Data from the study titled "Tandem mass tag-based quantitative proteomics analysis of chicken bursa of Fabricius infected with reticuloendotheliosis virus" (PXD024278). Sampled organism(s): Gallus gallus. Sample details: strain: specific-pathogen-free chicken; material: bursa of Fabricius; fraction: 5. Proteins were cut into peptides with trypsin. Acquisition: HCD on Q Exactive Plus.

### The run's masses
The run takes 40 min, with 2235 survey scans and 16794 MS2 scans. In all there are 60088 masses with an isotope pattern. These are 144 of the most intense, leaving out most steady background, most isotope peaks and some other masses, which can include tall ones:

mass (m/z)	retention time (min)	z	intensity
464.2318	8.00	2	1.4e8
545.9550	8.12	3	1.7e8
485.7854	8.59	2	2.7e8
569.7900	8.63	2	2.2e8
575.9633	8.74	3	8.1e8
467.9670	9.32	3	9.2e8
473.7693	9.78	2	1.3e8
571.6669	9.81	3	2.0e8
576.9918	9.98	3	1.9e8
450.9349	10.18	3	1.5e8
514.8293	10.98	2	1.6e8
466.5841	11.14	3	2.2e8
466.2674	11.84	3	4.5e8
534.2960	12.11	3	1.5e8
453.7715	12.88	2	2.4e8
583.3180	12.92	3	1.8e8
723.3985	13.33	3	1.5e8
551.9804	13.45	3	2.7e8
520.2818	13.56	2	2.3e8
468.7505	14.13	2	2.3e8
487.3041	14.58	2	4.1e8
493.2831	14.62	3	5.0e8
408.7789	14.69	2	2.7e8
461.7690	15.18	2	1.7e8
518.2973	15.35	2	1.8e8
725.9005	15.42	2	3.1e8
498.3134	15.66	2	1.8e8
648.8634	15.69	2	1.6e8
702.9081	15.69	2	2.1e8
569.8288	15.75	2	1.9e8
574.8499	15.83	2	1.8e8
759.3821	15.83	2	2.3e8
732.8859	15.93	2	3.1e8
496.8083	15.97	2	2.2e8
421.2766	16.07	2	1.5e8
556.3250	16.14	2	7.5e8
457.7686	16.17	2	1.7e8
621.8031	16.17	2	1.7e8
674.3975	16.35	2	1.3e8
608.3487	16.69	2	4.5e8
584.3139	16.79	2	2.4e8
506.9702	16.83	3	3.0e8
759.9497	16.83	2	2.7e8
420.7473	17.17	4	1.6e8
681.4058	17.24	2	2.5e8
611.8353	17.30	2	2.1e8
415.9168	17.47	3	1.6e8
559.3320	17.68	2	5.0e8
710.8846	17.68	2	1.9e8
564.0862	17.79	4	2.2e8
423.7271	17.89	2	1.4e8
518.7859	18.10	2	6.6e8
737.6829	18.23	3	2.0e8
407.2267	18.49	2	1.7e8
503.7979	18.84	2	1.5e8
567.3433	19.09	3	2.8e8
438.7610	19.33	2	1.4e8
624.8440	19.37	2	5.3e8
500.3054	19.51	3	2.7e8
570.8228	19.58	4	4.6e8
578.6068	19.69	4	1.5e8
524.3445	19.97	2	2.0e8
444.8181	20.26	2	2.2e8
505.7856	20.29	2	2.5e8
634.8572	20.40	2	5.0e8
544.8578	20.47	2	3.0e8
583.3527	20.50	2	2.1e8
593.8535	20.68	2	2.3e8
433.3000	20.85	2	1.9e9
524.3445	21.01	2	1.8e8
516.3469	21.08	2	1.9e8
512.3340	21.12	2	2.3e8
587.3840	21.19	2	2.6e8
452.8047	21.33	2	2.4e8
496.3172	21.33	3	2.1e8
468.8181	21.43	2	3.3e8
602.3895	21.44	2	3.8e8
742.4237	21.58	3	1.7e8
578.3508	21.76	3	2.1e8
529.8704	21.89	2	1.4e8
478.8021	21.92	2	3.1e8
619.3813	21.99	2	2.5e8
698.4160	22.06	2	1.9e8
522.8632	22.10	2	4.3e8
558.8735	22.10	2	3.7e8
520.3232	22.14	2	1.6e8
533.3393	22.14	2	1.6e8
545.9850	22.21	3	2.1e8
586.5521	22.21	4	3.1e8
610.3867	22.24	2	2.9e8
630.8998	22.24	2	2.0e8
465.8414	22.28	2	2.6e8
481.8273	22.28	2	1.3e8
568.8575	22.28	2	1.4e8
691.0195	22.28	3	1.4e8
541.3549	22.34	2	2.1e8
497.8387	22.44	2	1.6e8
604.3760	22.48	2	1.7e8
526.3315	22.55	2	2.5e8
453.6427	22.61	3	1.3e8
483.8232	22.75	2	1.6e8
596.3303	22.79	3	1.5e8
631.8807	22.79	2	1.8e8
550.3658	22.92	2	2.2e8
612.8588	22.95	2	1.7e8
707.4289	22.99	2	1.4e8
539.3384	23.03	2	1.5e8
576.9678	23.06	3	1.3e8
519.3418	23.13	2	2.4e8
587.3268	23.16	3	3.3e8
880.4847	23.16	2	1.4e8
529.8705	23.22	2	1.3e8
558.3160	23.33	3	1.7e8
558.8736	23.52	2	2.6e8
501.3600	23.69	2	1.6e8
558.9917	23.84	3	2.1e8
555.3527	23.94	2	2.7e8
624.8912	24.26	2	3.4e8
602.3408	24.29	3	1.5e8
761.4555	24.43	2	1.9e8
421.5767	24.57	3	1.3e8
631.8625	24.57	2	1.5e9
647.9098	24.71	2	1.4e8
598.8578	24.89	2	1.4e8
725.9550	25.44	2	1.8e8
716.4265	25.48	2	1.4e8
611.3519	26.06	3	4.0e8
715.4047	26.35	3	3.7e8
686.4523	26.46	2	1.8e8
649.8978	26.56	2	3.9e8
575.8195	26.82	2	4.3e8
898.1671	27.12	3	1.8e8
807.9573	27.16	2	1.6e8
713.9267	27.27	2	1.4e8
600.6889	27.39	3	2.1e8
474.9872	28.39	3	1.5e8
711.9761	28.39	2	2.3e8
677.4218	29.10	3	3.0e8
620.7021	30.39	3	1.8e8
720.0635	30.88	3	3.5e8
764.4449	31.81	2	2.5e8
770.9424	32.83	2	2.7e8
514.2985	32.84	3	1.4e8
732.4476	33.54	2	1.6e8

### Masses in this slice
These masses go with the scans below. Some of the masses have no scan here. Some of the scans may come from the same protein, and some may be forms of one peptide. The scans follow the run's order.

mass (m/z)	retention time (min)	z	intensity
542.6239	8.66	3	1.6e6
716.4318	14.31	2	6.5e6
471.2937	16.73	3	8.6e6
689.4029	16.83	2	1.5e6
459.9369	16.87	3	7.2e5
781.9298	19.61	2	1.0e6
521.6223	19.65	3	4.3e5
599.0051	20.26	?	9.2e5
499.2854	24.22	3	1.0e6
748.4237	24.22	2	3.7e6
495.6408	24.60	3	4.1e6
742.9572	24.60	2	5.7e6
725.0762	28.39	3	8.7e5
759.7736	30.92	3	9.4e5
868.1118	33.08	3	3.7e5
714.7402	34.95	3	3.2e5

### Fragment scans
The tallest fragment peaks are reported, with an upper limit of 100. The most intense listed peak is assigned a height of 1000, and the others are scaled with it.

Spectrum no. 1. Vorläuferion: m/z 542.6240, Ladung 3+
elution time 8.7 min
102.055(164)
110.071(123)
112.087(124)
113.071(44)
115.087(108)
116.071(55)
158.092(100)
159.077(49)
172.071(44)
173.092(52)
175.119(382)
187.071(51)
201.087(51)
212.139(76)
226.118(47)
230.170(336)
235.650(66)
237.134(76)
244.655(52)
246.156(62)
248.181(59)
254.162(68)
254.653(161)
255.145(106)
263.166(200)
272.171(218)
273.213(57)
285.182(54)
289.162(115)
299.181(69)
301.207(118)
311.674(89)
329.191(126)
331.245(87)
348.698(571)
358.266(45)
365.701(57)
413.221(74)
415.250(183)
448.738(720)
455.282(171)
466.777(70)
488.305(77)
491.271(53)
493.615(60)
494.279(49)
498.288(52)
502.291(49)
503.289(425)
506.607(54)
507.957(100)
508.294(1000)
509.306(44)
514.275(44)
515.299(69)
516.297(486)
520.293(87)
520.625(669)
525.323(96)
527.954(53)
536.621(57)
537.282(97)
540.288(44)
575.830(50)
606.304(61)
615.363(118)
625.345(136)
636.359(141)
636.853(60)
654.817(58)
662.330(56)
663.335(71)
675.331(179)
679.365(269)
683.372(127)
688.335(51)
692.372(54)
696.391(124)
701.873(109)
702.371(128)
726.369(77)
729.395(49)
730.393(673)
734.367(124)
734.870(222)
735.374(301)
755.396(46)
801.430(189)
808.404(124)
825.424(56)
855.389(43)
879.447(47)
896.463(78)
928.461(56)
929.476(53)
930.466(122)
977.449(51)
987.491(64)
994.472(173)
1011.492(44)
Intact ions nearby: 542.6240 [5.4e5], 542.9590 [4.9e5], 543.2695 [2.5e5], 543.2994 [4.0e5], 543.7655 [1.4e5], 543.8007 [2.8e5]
What each peak is:
508.294	y4-NH3
448.738	y8++
730.393	b5
348.698	y6++
516.297	b3
175.119	y1
230.170	intact tag
679.365	y6-NH3
272.171	y2
263.166	y4++
801.430	b6
415.250	b2
994.472	y9-NH3
102.055	Imm-E
254.653	y4-NH3++
696.391	y6
808.404	y7-NH3
112.087	Imm-R-NH3
930.466	b7
301.207	b1
615.363	b4
255.145	y2-NH3
158.092	y1-NH3
525.323	y4
311.674	y5-NH3++
896.463	y8
726.369	b12++
488.305	a3
413.221	y7++
663.335	y12++
254.162	y2-H2O
987.491	b8
606.304	y11++
654.817	y12-NH3++
273.213	a1
536.621	parent-H2O+++
825.424	y7
498.288	b3-H2O
173.092	int AE-CO
201.087	int AE
187.071	int DA
159.077	int DA-CO
879.447	y8-NH3
1011.492	y9
172.071	int GN
Possible sequences:
- [TMT6plex]-ANTVDAEGNPRPR, near certain
From: Hermansky-Pudlak syndrome 5 protein homolog (HPS5, A0A8V1A1Q1)

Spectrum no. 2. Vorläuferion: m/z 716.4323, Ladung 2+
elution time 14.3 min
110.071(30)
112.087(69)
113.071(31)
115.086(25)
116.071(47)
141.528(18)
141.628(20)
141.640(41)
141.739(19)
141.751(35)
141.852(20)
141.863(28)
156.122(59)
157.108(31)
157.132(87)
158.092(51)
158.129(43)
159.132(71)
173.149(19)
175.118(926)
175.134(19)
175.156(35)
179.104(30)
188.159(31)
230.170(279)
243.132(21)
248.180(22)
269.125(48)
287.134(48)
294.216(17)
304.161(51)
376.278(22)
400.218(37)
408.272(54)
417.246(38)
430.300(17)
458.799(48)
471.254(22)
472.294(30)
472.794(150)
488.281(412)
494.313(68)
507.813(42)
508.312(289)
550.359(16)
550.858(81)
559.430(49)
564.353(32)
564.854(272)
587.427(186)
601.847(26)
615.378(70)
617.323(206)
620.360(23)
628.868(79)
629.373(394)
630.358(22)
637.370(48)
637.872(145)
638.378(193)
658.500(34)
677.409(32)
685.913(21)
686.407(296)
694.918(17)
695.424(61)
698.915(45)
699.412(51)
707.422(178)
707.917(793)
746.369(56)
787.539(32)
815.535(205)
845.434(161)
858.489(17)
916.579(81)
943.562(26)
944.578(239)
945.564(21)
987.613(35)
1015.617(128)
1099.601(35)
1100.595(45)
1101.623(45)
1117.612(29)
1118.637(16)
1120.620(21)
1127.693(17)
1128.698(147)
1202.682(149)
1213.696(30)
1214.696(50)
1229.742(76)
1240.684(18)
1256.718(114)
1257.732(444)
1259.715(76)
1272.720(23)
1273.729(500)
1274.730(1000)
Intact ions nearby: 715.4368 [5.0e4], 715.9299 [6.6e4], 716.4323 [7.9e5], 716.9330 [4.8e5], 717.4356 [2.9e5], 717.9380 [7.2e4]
What each peak is:
175.118	y1
707.917	parent-NH3++
1257.732	b7
488.281	y4
629.373	b7++
508.312	b5++
230.170	intact tag
564.854	b6++
944.578	b4
617.323	y5
815.535	b3
587.427	b1
707.422	parent-H2O++
845.434	y7
472.794	b4++
1128.698	b6
1015.617	b5
916.579	a4
1229.742	a7
112.087	Imm-R-NH3
304.161	y2
158.092	y1-NH3
559.430	a1
287.134	y2-NH3
417.246	y3
400.218	y3-NH3
787.539	a3
157.108	y1-H2O
471.254	y4-NH3
243.132	int IE
Possible sequences:
- [TMT6plex]-K[TMT6plex]DIEALER, near certain
From: Reverse transcriptase domain-containing protein (A0A8V0YG44)

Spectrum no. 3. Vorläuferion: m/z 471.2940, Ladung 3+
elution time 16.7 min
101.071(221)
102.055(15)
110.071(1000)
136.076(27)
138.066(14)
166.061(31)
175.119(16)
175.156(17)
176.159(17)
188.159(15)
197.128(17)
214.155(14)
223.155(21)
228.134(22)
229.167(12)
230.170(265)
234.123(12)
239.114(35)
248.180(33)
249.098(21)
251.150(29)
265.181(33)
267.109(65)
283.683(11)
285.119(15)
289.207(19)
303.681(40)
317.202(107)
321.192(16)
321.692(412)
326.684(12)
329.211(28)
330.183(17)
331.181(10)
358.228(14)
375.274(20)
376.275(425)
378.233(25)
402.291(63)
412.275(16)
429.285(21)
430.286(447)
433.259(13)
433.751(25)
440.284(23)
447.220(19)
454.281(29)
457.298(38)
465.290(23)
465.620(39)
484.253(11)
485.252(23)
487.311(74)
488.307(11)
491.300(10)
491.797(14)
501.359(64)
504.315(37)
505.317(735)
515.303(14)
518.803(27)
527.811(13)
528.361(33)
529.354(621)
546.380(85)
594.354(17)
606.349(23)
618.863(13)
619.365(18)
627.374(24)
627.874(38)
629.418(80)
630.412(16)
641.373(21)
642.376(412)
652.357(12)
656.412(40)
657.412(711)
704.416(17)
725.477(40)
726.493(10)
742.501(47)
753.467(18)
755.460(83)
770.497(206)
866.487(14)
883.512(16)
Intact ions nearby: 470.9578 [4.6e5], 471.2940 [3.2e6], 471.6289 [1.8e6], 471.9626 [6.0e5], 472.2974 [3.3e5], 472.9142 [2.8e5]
What each peak is:
110.071	Imm-H
505.317	y2
657.412	b4
529.354	b3
430.286	b2
376.275	y1
321.692	y3++
642.376	y3
230.170	intact tag
101.071	Imm-Q
770.497	b5
317.202	b1
755.460	y4
629.418	a4
487.311	y2-H2O
267.109	int HE
501.359	a3
402.291	a2
742.501	a5
465.620	parent-NH3+++
239.114	int HE-CO
454.281	b6++
251.150	int IH
518.803	b7++
378.233	y4++
433.751	y5-NH3++
465.290	parent-H2O+++
228.134	int VQ
249.098	int HE-H2O
223.155	int IH-CO
289.207	a1
753.467	b5-NH3
412.275	b2-H2O
883.512	y5
102.055	Imm-E
866.487	y5-NH3
491.797	y6++
433.259	y5-H2O++
Possible sequences:
- [TMT6plex]-SLVQIHEK[TMT6plex], near certain
From: E2 ubiquitin-conjugating enzyme (UBE2Q1, A0A1D5NVE2)

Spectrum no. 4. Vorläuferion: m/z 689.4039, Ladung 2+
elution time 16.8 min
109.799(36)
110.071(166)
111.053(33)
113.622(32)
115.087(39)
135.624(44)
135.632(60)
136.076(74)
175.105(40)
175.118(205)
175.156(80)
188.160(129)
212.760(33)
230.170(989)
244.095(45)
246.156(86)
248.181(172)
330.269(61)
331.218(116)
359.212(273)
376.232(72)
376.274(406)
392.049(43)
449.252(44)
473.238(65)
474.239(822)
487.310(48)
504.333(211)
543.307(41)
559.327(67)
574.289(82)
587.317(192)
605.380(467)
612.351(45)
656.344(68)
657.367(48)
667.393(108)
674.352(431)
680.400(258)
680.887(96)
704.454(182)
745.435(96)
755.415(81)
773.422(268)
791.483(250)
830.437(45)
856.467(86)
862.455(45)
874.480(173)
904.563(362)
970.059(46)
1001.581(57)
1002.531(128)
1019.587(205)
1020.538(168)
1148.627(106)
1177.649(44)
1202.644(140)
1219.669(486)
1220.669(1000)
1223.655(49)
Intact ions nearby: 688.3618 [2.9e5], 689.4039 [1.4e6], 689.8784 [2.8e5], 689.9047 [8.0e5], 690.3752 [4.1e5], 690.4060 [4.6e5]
What each peak is:
230.170	intact tag
474.239	b2
605.380	y3
674.352	b4
376.274	y1
904.563	y6
359.212	b1
773.422	b5
680.400	parent-H2O++
791.483	y5
504.333	y2
1019.587	y7
587.317	b3
704.454	y4
874.480	b6
1002.531	b7
331.218	a1
680.887	parent-NH3++
856.467	b6-H2O
755.415	b5-H2O
656.344	b4-H2O
559.327	a3
1001.581	y7-H2O
487.310	y2-NH3
Possible sequences:
- [TMT6plex]-EDLSVTQK[TMT6plex], near certain
From: Golgin A3 (GOLGA3, A0A8V0ZGC2)

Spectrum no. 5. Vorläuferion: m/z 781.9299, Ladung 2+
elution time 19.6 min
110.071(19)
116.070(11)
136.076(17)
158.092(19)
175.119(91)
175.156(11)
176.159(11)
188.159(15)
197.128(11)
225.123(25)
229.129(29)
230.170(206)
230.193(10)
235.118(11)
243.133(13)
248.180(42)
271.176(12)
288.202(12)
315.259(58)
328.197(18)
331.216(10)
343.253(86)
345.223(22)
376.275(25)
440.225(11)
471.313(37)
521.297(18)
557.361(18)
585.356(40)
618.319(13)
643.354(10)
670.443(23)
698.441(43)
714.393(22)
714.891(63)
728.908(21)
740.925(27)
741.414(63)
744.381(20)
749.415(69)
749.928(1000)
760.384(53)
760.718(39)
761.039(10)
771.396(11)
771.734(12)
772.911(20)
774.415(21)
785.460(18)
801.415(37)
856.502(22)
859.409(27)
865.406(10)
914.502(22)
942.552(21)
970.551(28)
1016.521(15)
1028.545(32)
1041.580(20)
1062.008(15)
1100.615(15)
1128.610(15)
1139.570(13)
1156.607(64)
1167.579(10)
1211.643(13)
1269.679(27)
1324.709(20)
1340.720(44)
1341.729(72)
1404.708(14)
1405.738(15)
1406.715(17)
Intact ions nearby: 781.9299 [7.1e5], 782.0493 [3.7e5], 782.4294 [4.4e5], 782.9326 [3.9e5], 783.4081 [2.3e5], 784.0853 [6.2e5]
What each peak is:
749.928	parent-CH4SO++
230.170	intact tag
175.119	y1
343.253	b1
1156.607	y11-CH4SO
315.259	a1
760.384	y7-H2O
698.441	b4
585.356	b3
471.313	b2
801.415	y8-CH4SO
1028.545	y10-CH4SO
970.551	b7
670.443	a4
914.502	y9-CH4SO
856.502	b6
942.552	a7
772.911	parent-H2O++
1041.580	b8
158.092	y1-NH3
785.460	b5
557.361	a3
1128.610	b9
288.202	y2
271.176	y2-NH3
643.354	y6-CH4SO
865.406	y8
Possible sequences:
- [TMT6plex]-IQNISANASM[Oxidation]LR, near certain
From: Cytoskeleton associated protein 5 (CKAP5, A0A3Q2U985)

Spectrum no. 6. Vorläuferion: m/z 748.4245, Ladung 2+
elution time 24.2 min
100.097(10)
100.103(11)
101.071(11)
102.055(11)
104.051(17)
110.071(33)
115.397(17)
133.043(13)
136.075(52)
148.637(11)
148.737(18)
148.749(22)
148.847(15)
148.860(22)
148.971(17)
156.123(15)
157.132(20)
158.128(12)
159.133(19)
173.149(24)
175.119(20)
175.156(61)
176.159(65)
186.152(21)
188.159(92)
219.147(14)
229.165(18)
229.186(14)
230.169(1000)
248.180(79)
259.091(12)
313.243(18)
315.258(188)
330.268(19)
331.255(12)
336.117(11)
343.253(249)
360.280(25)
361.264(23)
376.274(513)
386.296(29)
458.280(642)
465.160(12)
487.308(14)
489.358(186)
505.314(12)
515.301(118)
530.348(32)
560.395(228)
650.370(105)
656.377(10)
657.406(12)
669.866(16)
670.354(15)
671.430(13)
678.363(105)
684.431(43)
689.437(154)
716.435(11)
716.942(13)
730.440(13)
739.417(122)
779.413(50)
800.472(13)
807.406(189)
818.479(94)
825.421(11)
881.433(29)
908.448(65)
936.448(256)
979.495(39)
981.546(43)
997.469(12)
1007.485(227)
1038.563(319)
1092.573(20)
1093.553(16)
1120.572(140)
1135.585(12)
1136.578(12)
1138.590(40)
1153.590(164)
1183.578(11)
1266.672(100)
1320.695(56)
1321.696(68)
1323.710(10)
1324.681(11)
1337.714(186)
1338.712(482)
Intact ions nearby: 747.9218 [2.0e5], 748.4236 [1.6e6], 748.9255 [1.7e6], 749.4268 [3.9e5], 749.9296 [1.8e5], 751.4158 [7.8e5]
What each peak is:
230.169	intact tag
458.280	b2
376.274	y1
1038.563	y7
936.448	b6
343.253	b1
560.395	y3
1007.485	b7
807.406	b5
315.258	a1
489.358	y2
1153.590	y8
689.437	y4
1120.572	b8
739.417	parent-H2O++
515.301	b3
650.370	a4
678.363	b4
818.479	y5
908.448	a6
136.075	Imm-Y
779.413	a5
981.546	y6
979.495	a7
1092.573	a8
487.308	a3
671.430	y4-H2O
800.472	y5-H2O
259.091	int EE
1135.585	y8-H2O
465.160	int N[Deamidated]GYE
336.117	int N[Deamidated]GY
102.055	Imm-E
Possible sequences:
- [TMT6plex]-LN[Deamidated]GYEEALK[TMT6plex], near certain
From: Cytoskeleton associated protein 5 (CKAP5, A0A3Q2U985)

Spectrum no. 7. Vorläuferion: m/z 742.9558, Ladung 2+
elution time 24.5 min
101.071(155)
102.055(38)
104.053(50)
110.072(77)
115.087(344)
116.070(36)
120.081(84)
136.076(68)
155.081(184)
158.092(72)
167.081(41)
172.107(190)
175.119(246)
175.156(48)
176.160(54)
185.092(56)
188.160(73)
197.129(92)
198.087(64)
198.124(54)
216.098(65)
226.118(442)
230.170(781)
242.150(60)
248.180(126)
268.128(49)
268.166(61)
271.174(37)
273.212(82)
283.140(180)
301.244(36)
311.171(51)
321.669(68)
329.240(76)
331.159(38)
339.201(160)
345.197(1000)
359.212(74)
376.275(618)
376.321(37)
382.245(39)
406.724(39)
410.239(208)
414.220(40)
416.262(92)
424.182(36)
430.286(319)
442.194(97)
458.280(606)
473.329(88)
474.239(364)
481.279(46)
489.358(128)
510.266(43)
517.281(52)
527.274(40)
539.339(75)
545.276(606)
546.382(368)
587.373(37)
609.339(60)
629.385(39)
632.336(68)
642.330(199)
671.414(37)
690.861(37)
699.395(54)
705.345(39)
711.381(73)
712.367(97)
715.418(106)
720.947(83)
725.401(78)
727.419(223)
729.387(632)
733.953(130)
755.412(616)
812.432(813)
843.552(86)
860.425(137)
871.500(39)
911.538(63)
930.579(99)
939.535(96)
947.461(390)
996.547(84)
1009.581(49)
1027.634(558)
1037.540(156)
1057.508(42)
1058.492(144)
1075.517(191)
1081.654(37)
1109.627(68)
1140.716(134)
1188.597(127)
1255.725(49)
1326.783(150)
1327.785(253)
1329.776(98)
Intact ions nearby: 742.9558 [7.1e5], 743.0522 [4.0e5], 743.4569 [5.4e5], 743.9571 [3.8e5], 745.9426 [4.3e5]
What each peak is:
345.197	b1
230.170	intact tag
376.275	y1
458.280	b2
1027.634	y8
546.382	y3
430.286	a2
1140.716	y9
733.953	parent-H2O++
489.358	y2
930.579	y7
939.535	b7
843.552	y6
996.547	b8
725.401	b5-H2O
1109.627	b9
911.538	a7
Possible sequences:
- [TMT6plex]-DLPSTPVGIK[TMT6plex], near certain
From: Chromatin assembly factor 1 subunit B (CHAF1B, Q5R1S9)
Likely also present: [TMT6plex]-EDAPLGPQLQSMPSEQIR [z=3] - y1 175.119, y3 416.262, b2 474.239, b3 545.276, y5 632.336, b4 642.330, y6 729.387, b5 755.412, b6 812.432, y7 860.425, y8 947.461, b8 1037.540, y9 1075.517, y10 1188.597

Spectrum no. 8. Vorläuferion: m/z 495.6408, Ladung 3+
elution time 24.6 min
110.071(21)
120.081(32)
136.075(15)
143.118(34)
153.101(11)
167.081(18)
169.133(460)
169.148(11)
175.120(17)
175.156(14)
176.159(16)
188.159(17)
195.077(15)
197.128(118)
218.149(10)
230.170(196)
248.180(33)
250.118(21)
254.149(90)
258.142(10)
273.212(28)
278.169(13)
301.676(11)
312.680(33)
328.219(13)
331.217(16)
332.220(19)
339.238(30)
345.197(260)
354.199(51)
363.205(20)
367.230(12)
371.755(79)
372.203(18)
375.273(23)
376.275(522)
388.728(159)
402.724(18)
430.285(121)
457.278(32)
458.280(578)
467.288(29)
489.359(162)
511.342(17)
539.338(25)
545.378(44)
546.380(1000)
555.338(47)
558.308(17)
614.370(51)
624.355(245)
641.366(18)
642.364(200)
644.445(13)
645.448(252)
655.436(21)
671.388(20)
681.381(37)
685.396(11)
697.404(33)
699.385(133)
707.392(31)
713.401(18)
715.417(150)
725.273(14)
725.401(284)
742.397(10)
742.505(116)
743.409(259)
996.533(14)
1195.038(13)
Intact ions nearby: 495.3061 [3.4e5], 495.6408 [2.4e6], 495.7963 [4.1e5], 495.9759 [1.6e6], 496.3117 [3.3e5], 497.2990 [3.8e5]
Same neutral mass as scan 7, at another charge and at about the same time. Recurring here: that scan's b1, b2, y1, y2 and y3.
What each peak is:
546.380	y3
458.280	b2
376.275	y1
169.133	int PV-CO
725.401	b5-H2O
345.197	b1
743.409	b5
645.448	y4
624.355	b4-H2O
642.364	b4
230.170	intact tag
489.359	y2
715.417	a5
430.285	a2
197.128	int PV
742.505	y5
254.149	int PVG
371.755	y5++
614.370	a4
555.338	b3
457.278	y7-NH3++
Possible sequences:
- [TMT6plex]-DLPSTPVGIK[TMT6plex], near certain
From: Chromatin assembly factor 1 subunit B (CHAF1B, Q5R1S9)

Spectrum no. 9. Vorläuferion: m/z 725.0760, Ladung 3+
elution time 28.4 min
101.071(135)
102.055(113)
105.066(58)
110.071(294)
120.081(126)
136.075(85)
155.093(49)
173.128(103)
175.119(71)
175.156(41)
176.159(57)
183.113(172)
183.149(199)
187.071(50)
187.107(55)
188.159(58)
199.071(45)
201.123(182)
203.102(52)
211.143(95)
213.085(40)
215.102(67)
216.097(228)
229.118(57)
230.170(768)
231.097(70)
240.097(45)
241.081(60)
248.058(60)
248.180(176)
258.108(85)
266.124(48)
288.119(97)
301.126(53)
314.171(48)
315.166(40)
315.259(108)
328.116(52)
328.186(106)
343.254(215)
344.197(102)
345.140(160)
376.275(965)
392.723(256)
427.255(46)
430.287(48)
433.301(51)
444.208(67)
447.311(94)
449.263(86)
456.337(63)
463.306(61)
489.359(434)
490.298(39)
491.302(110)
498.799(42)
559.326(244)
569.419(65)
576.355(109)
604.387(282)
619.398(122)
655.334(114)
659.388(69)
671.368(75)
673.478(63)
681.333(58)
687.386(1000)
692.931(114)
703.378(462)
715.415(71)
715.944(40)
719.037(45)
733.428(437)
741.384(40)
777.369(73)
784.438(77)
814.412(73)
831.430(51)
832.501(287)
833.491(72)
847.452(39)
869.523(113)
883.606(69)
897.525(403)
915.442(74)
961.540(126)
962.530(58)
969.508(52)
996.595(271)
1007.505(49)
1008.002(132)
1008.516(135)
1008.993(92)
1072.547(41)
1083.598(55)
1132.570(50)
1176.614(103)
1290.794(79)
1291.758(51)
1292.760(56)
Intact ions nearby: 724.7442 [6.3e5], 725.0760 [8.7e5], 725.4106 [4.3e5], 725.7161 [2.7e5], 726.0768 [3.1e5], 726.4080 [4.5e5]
What each peak is:
687.386	b4
376.275	y1
230.170	intact tag
733.428	y4
489.359	y2
897.525	b6
832.501	y5
604.387	y3
996.595	b7
559.326	b3
343.254	b1
345.140	int SEQ
101.071	Imm-Q
961.540	y6
869.523	a6
102.055	Imm-E
315.259	a1
784.438	b5
715.415	y4-H2O
659.388	a4
444.208	int VSQE
430.287	b2
315.166	int VSQ
Possible sequences:
- [TMT6plex]-LSEQPLVSQEVEDLK[TMT6plex] with an M+1 precursor, near certain
From: Golgin A3 (GOLGA3, A0A8V0ZGC2)

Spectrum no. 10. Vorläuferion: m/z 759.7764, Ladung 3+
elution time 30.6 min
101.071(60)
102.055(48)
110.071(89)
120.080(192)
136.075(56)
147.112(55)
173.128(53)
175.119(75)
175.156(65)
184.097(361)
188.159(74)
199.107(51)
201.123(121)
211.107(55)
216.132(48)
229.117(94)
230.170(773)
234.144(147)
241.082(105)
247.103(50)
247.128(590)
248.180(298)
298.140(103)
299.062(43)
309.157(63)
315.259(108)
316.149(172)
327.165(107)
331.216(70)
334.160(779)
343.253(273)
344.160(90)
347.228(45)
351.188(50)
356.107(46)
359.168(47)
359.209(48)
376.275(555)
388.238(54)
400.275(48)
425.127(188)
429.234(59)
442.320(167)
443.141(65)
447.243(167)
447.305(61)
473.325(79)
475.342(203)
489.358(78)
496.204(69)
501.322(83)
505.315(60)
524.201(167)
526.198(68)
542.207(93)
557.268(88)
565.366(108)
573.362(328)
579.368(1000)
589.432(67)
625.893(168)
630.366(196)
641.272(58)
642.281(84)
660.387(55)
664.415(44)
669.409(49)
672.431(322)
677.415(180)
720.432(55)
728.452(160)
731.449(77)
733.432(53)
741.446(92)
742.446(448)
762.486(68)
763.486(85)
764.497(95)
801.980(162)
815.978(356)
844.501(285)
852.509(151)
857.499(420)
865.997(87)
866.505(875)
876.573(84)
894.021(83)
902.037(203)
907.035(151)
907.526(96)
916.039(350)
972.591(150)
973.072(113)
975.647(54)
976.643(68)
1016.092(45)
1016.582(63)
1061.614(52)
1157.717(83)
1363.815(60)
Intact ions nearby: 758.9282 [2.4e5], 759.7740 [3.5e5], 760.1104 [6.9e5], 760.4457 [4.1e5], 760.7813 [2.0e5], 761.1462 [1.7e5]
What each peak is: -
Possible sequences: no reliable match

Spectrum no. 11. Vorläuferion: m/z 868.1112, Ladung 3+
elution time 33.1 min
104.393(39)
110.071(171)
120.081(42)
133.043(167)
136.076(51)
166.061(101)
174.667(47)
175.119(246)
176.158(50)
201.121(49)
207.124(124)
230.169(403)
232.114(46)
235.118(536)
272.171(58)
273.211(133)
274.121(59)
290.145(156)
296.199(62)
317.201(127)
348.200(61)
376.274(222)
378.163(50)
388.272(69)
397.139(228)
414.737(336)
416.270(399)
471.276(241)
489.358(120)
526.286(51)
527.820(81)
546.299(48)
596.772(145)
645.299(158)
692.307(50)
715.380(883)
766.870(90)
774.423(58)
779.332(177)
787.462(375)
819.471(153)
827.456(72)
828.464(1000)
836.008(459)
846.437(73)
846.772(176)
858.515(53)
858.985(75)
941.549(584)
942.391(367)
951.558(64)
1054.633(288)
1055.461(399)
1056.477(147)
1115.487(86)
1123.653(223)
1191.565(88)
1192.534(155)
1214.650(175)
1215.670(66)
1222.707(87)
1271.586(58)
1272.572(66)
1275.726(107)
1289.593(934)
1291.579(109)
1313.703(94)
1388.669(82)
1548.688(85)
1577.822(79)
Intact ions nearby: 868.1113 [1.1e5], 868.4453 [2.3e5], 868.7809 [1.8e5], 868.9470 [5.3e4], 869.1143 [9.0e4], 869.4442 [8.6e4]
What each peak is:
828.464	b6
1289.593	y10
715.380	b5
941.549	b7
235.118	int PH
230.169	intact tag
416.270	b2
942.391	y7
1054.633	b8
175.119	y1
779.332	y6
1214.650	b9
110.071	Imm-H
133.043	Imm-C(cam)
645.299	y10++
290.145	y2
1192.534	y9
596.772	y9++
317.201	b1
207.124	int PH-CO
1548.688	y12
1388.669	y11
388.272	a2
1272.572	y10-NH3
348.200	int PHL
274.121	int LC[Carbamidomethyl]
1271.586	y10-H2O
774.423	b12++
526.286	int PSDLL
136.076	Imm-Y
692.307	y5
Possible sequences:
- [TMT6plex]-SVPSDLLLC[Carbamidomethyl]VPHLYSC[Carbamidomethyl]LEDR, near certain
From: Cytoskeleton associated protein 5 (CKAP5, A0A3Q2U985)

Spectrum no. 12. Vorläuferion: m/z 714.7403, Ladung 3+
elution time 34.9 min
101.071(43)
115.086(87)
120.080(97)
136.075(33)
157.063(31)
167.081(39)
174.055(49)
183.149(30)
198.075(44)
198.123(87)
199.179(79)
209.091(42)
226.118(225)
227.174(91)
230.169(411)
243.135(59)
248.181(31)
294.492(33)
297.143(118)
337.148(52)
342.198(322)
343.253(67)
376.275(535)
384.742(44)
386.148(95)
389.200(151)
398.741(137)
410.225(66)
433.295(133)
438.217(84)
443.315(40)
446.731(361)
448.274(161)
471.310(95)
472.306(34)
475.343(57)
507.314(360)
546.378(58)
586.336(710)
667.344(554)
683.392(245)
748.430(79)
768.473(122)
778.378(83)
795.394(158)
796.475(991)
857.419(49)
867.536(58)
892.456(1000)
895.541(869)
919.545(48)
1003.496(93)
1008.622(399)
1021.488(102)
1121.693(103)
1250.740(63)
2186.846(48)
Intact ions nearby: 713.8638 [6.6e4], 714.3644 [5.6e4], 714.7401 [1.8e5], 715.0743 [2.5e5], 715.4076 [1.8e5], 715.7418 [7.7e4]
What each peak is:
892.456	y5
796.475	b5
895.541	b6
586.336	b3
667.344	y3
376.275	y1
230.169	intact tag
1008.622	b7
446.731	y5++
507.314	y2
683.392	b4
226.118	int PQ
795.394	y4
768.473	a5
1121.693	b8
1021.488	y6
386.148	int PQC[Carbamidomethyl]
471.310	b2
1003.496	y6-H2O
227.174	int LL
198.123	int PQ-CO
438.217	y5-NH3++
778.378	y4-NH3
199.179	int LL-CO
343.253	b1
1250.740	b9
243.135	int LE
101.071	Imm-Q
443.315	a2
Possible sequences:
- [TMT6plex]-LQDPLVLLEPQC[Carbamidomethyl]MK[TMT6plex], near certain
From: Hermansky-Pudlak syndrome 5 protein homolog (HPS5, A0A8V1A1Q1)

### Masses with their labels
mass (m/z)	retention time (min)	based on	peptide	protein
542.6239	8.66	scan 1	[TMT6plex]-ANTVDAEGNPRPR	HPS5
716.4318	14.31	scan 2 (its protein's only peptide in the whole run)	[TMT6plex]-K[TMT6plex]DIEALER	Reverse transcriptase domain-containing protein (A0A8V0YG44) (rests on one peptide)
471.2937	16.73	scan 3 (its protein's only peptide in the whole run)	[TMT6plex]-SLVQIHEK[TMT6plex]	UBE2Q1 (rests on one peptide)
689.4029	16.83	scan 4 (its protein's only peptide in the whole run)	[TMT6plex]-EDLSVTQK[TMT6plex]	GOLGA3 (rests on one peptide)
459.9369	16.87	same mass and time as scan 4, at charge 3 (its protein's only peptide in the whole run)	[TMT6plex]-EDLSVTQK[TMT6plex]	GOLGA3 (rests on one peptide)
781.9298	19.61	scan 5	[TMT6plex]-IQNISANASM[Oxidation]LR	CKAP5
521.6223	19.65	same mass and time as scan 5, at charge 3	[TMT6plex]-IQNISANASM[Oxidation]LR	CKAP5
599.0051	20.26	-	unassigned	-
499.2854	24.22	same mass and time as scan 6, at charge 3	[TMT6plex]-LN[Deamidated]GYEEALK[TMT6plex]	CKAP5
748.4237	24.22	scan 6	[TMT6plex]-LN[Deamidated]GYEEALK[TMT6plex]	CKAP5
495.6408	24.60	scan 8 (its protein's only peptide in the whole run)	[TMT6plex]-DLPSTPVGIK[TMT6plex]	CHAF1B (rests on one peptide)
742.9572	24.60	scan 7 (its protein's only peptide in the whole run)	[TMT6plex]-DLPSTPVGIK[TMT6plex]	CHAF1B (rests on one peptide)
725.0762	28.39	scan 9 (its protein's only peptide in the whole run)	[TMT6plex]-LSEQPLVSQEVEDLK[TMT6plex] with an M+1 precursor	GOLGA3 (rests on one peptide)
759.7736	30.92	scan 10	unassigned	-
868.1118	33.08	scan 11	[TMT6plex]-SVPSDLLLC[Carbamidomethyl]VPHLYSC[Carbamidomethyl]LEDR	CKAP5
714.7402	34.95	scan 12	[TMT6plex]-LQDPLVLLEPQC[Carbamidomethyl]MK[TMT6plex]	HPS5

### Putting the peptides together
- Scans 1 and 12: 2 peptides of Hermansky-Pudlak syndrome 5 protein homolog (HPS5, A0A8V1A1Q1). These scans cover residues 618-631 and 939-951 of its 1138 residues.
- Scans 4 and 9: 2 peptides of Golgin A3 (GOLGA3, A0A8V0ZGC2). These scans cover residues 1291-1305 and 1352-1359 of its 1516 residues.
- Scans 5, 6 and 11: 3 peptides of Cytoskeleton associated protein 5 (CKAP5, A0A3Q2U985). These scans cover residues 25-33, 1010-1029 and 1478-1489 of its 2073 residues.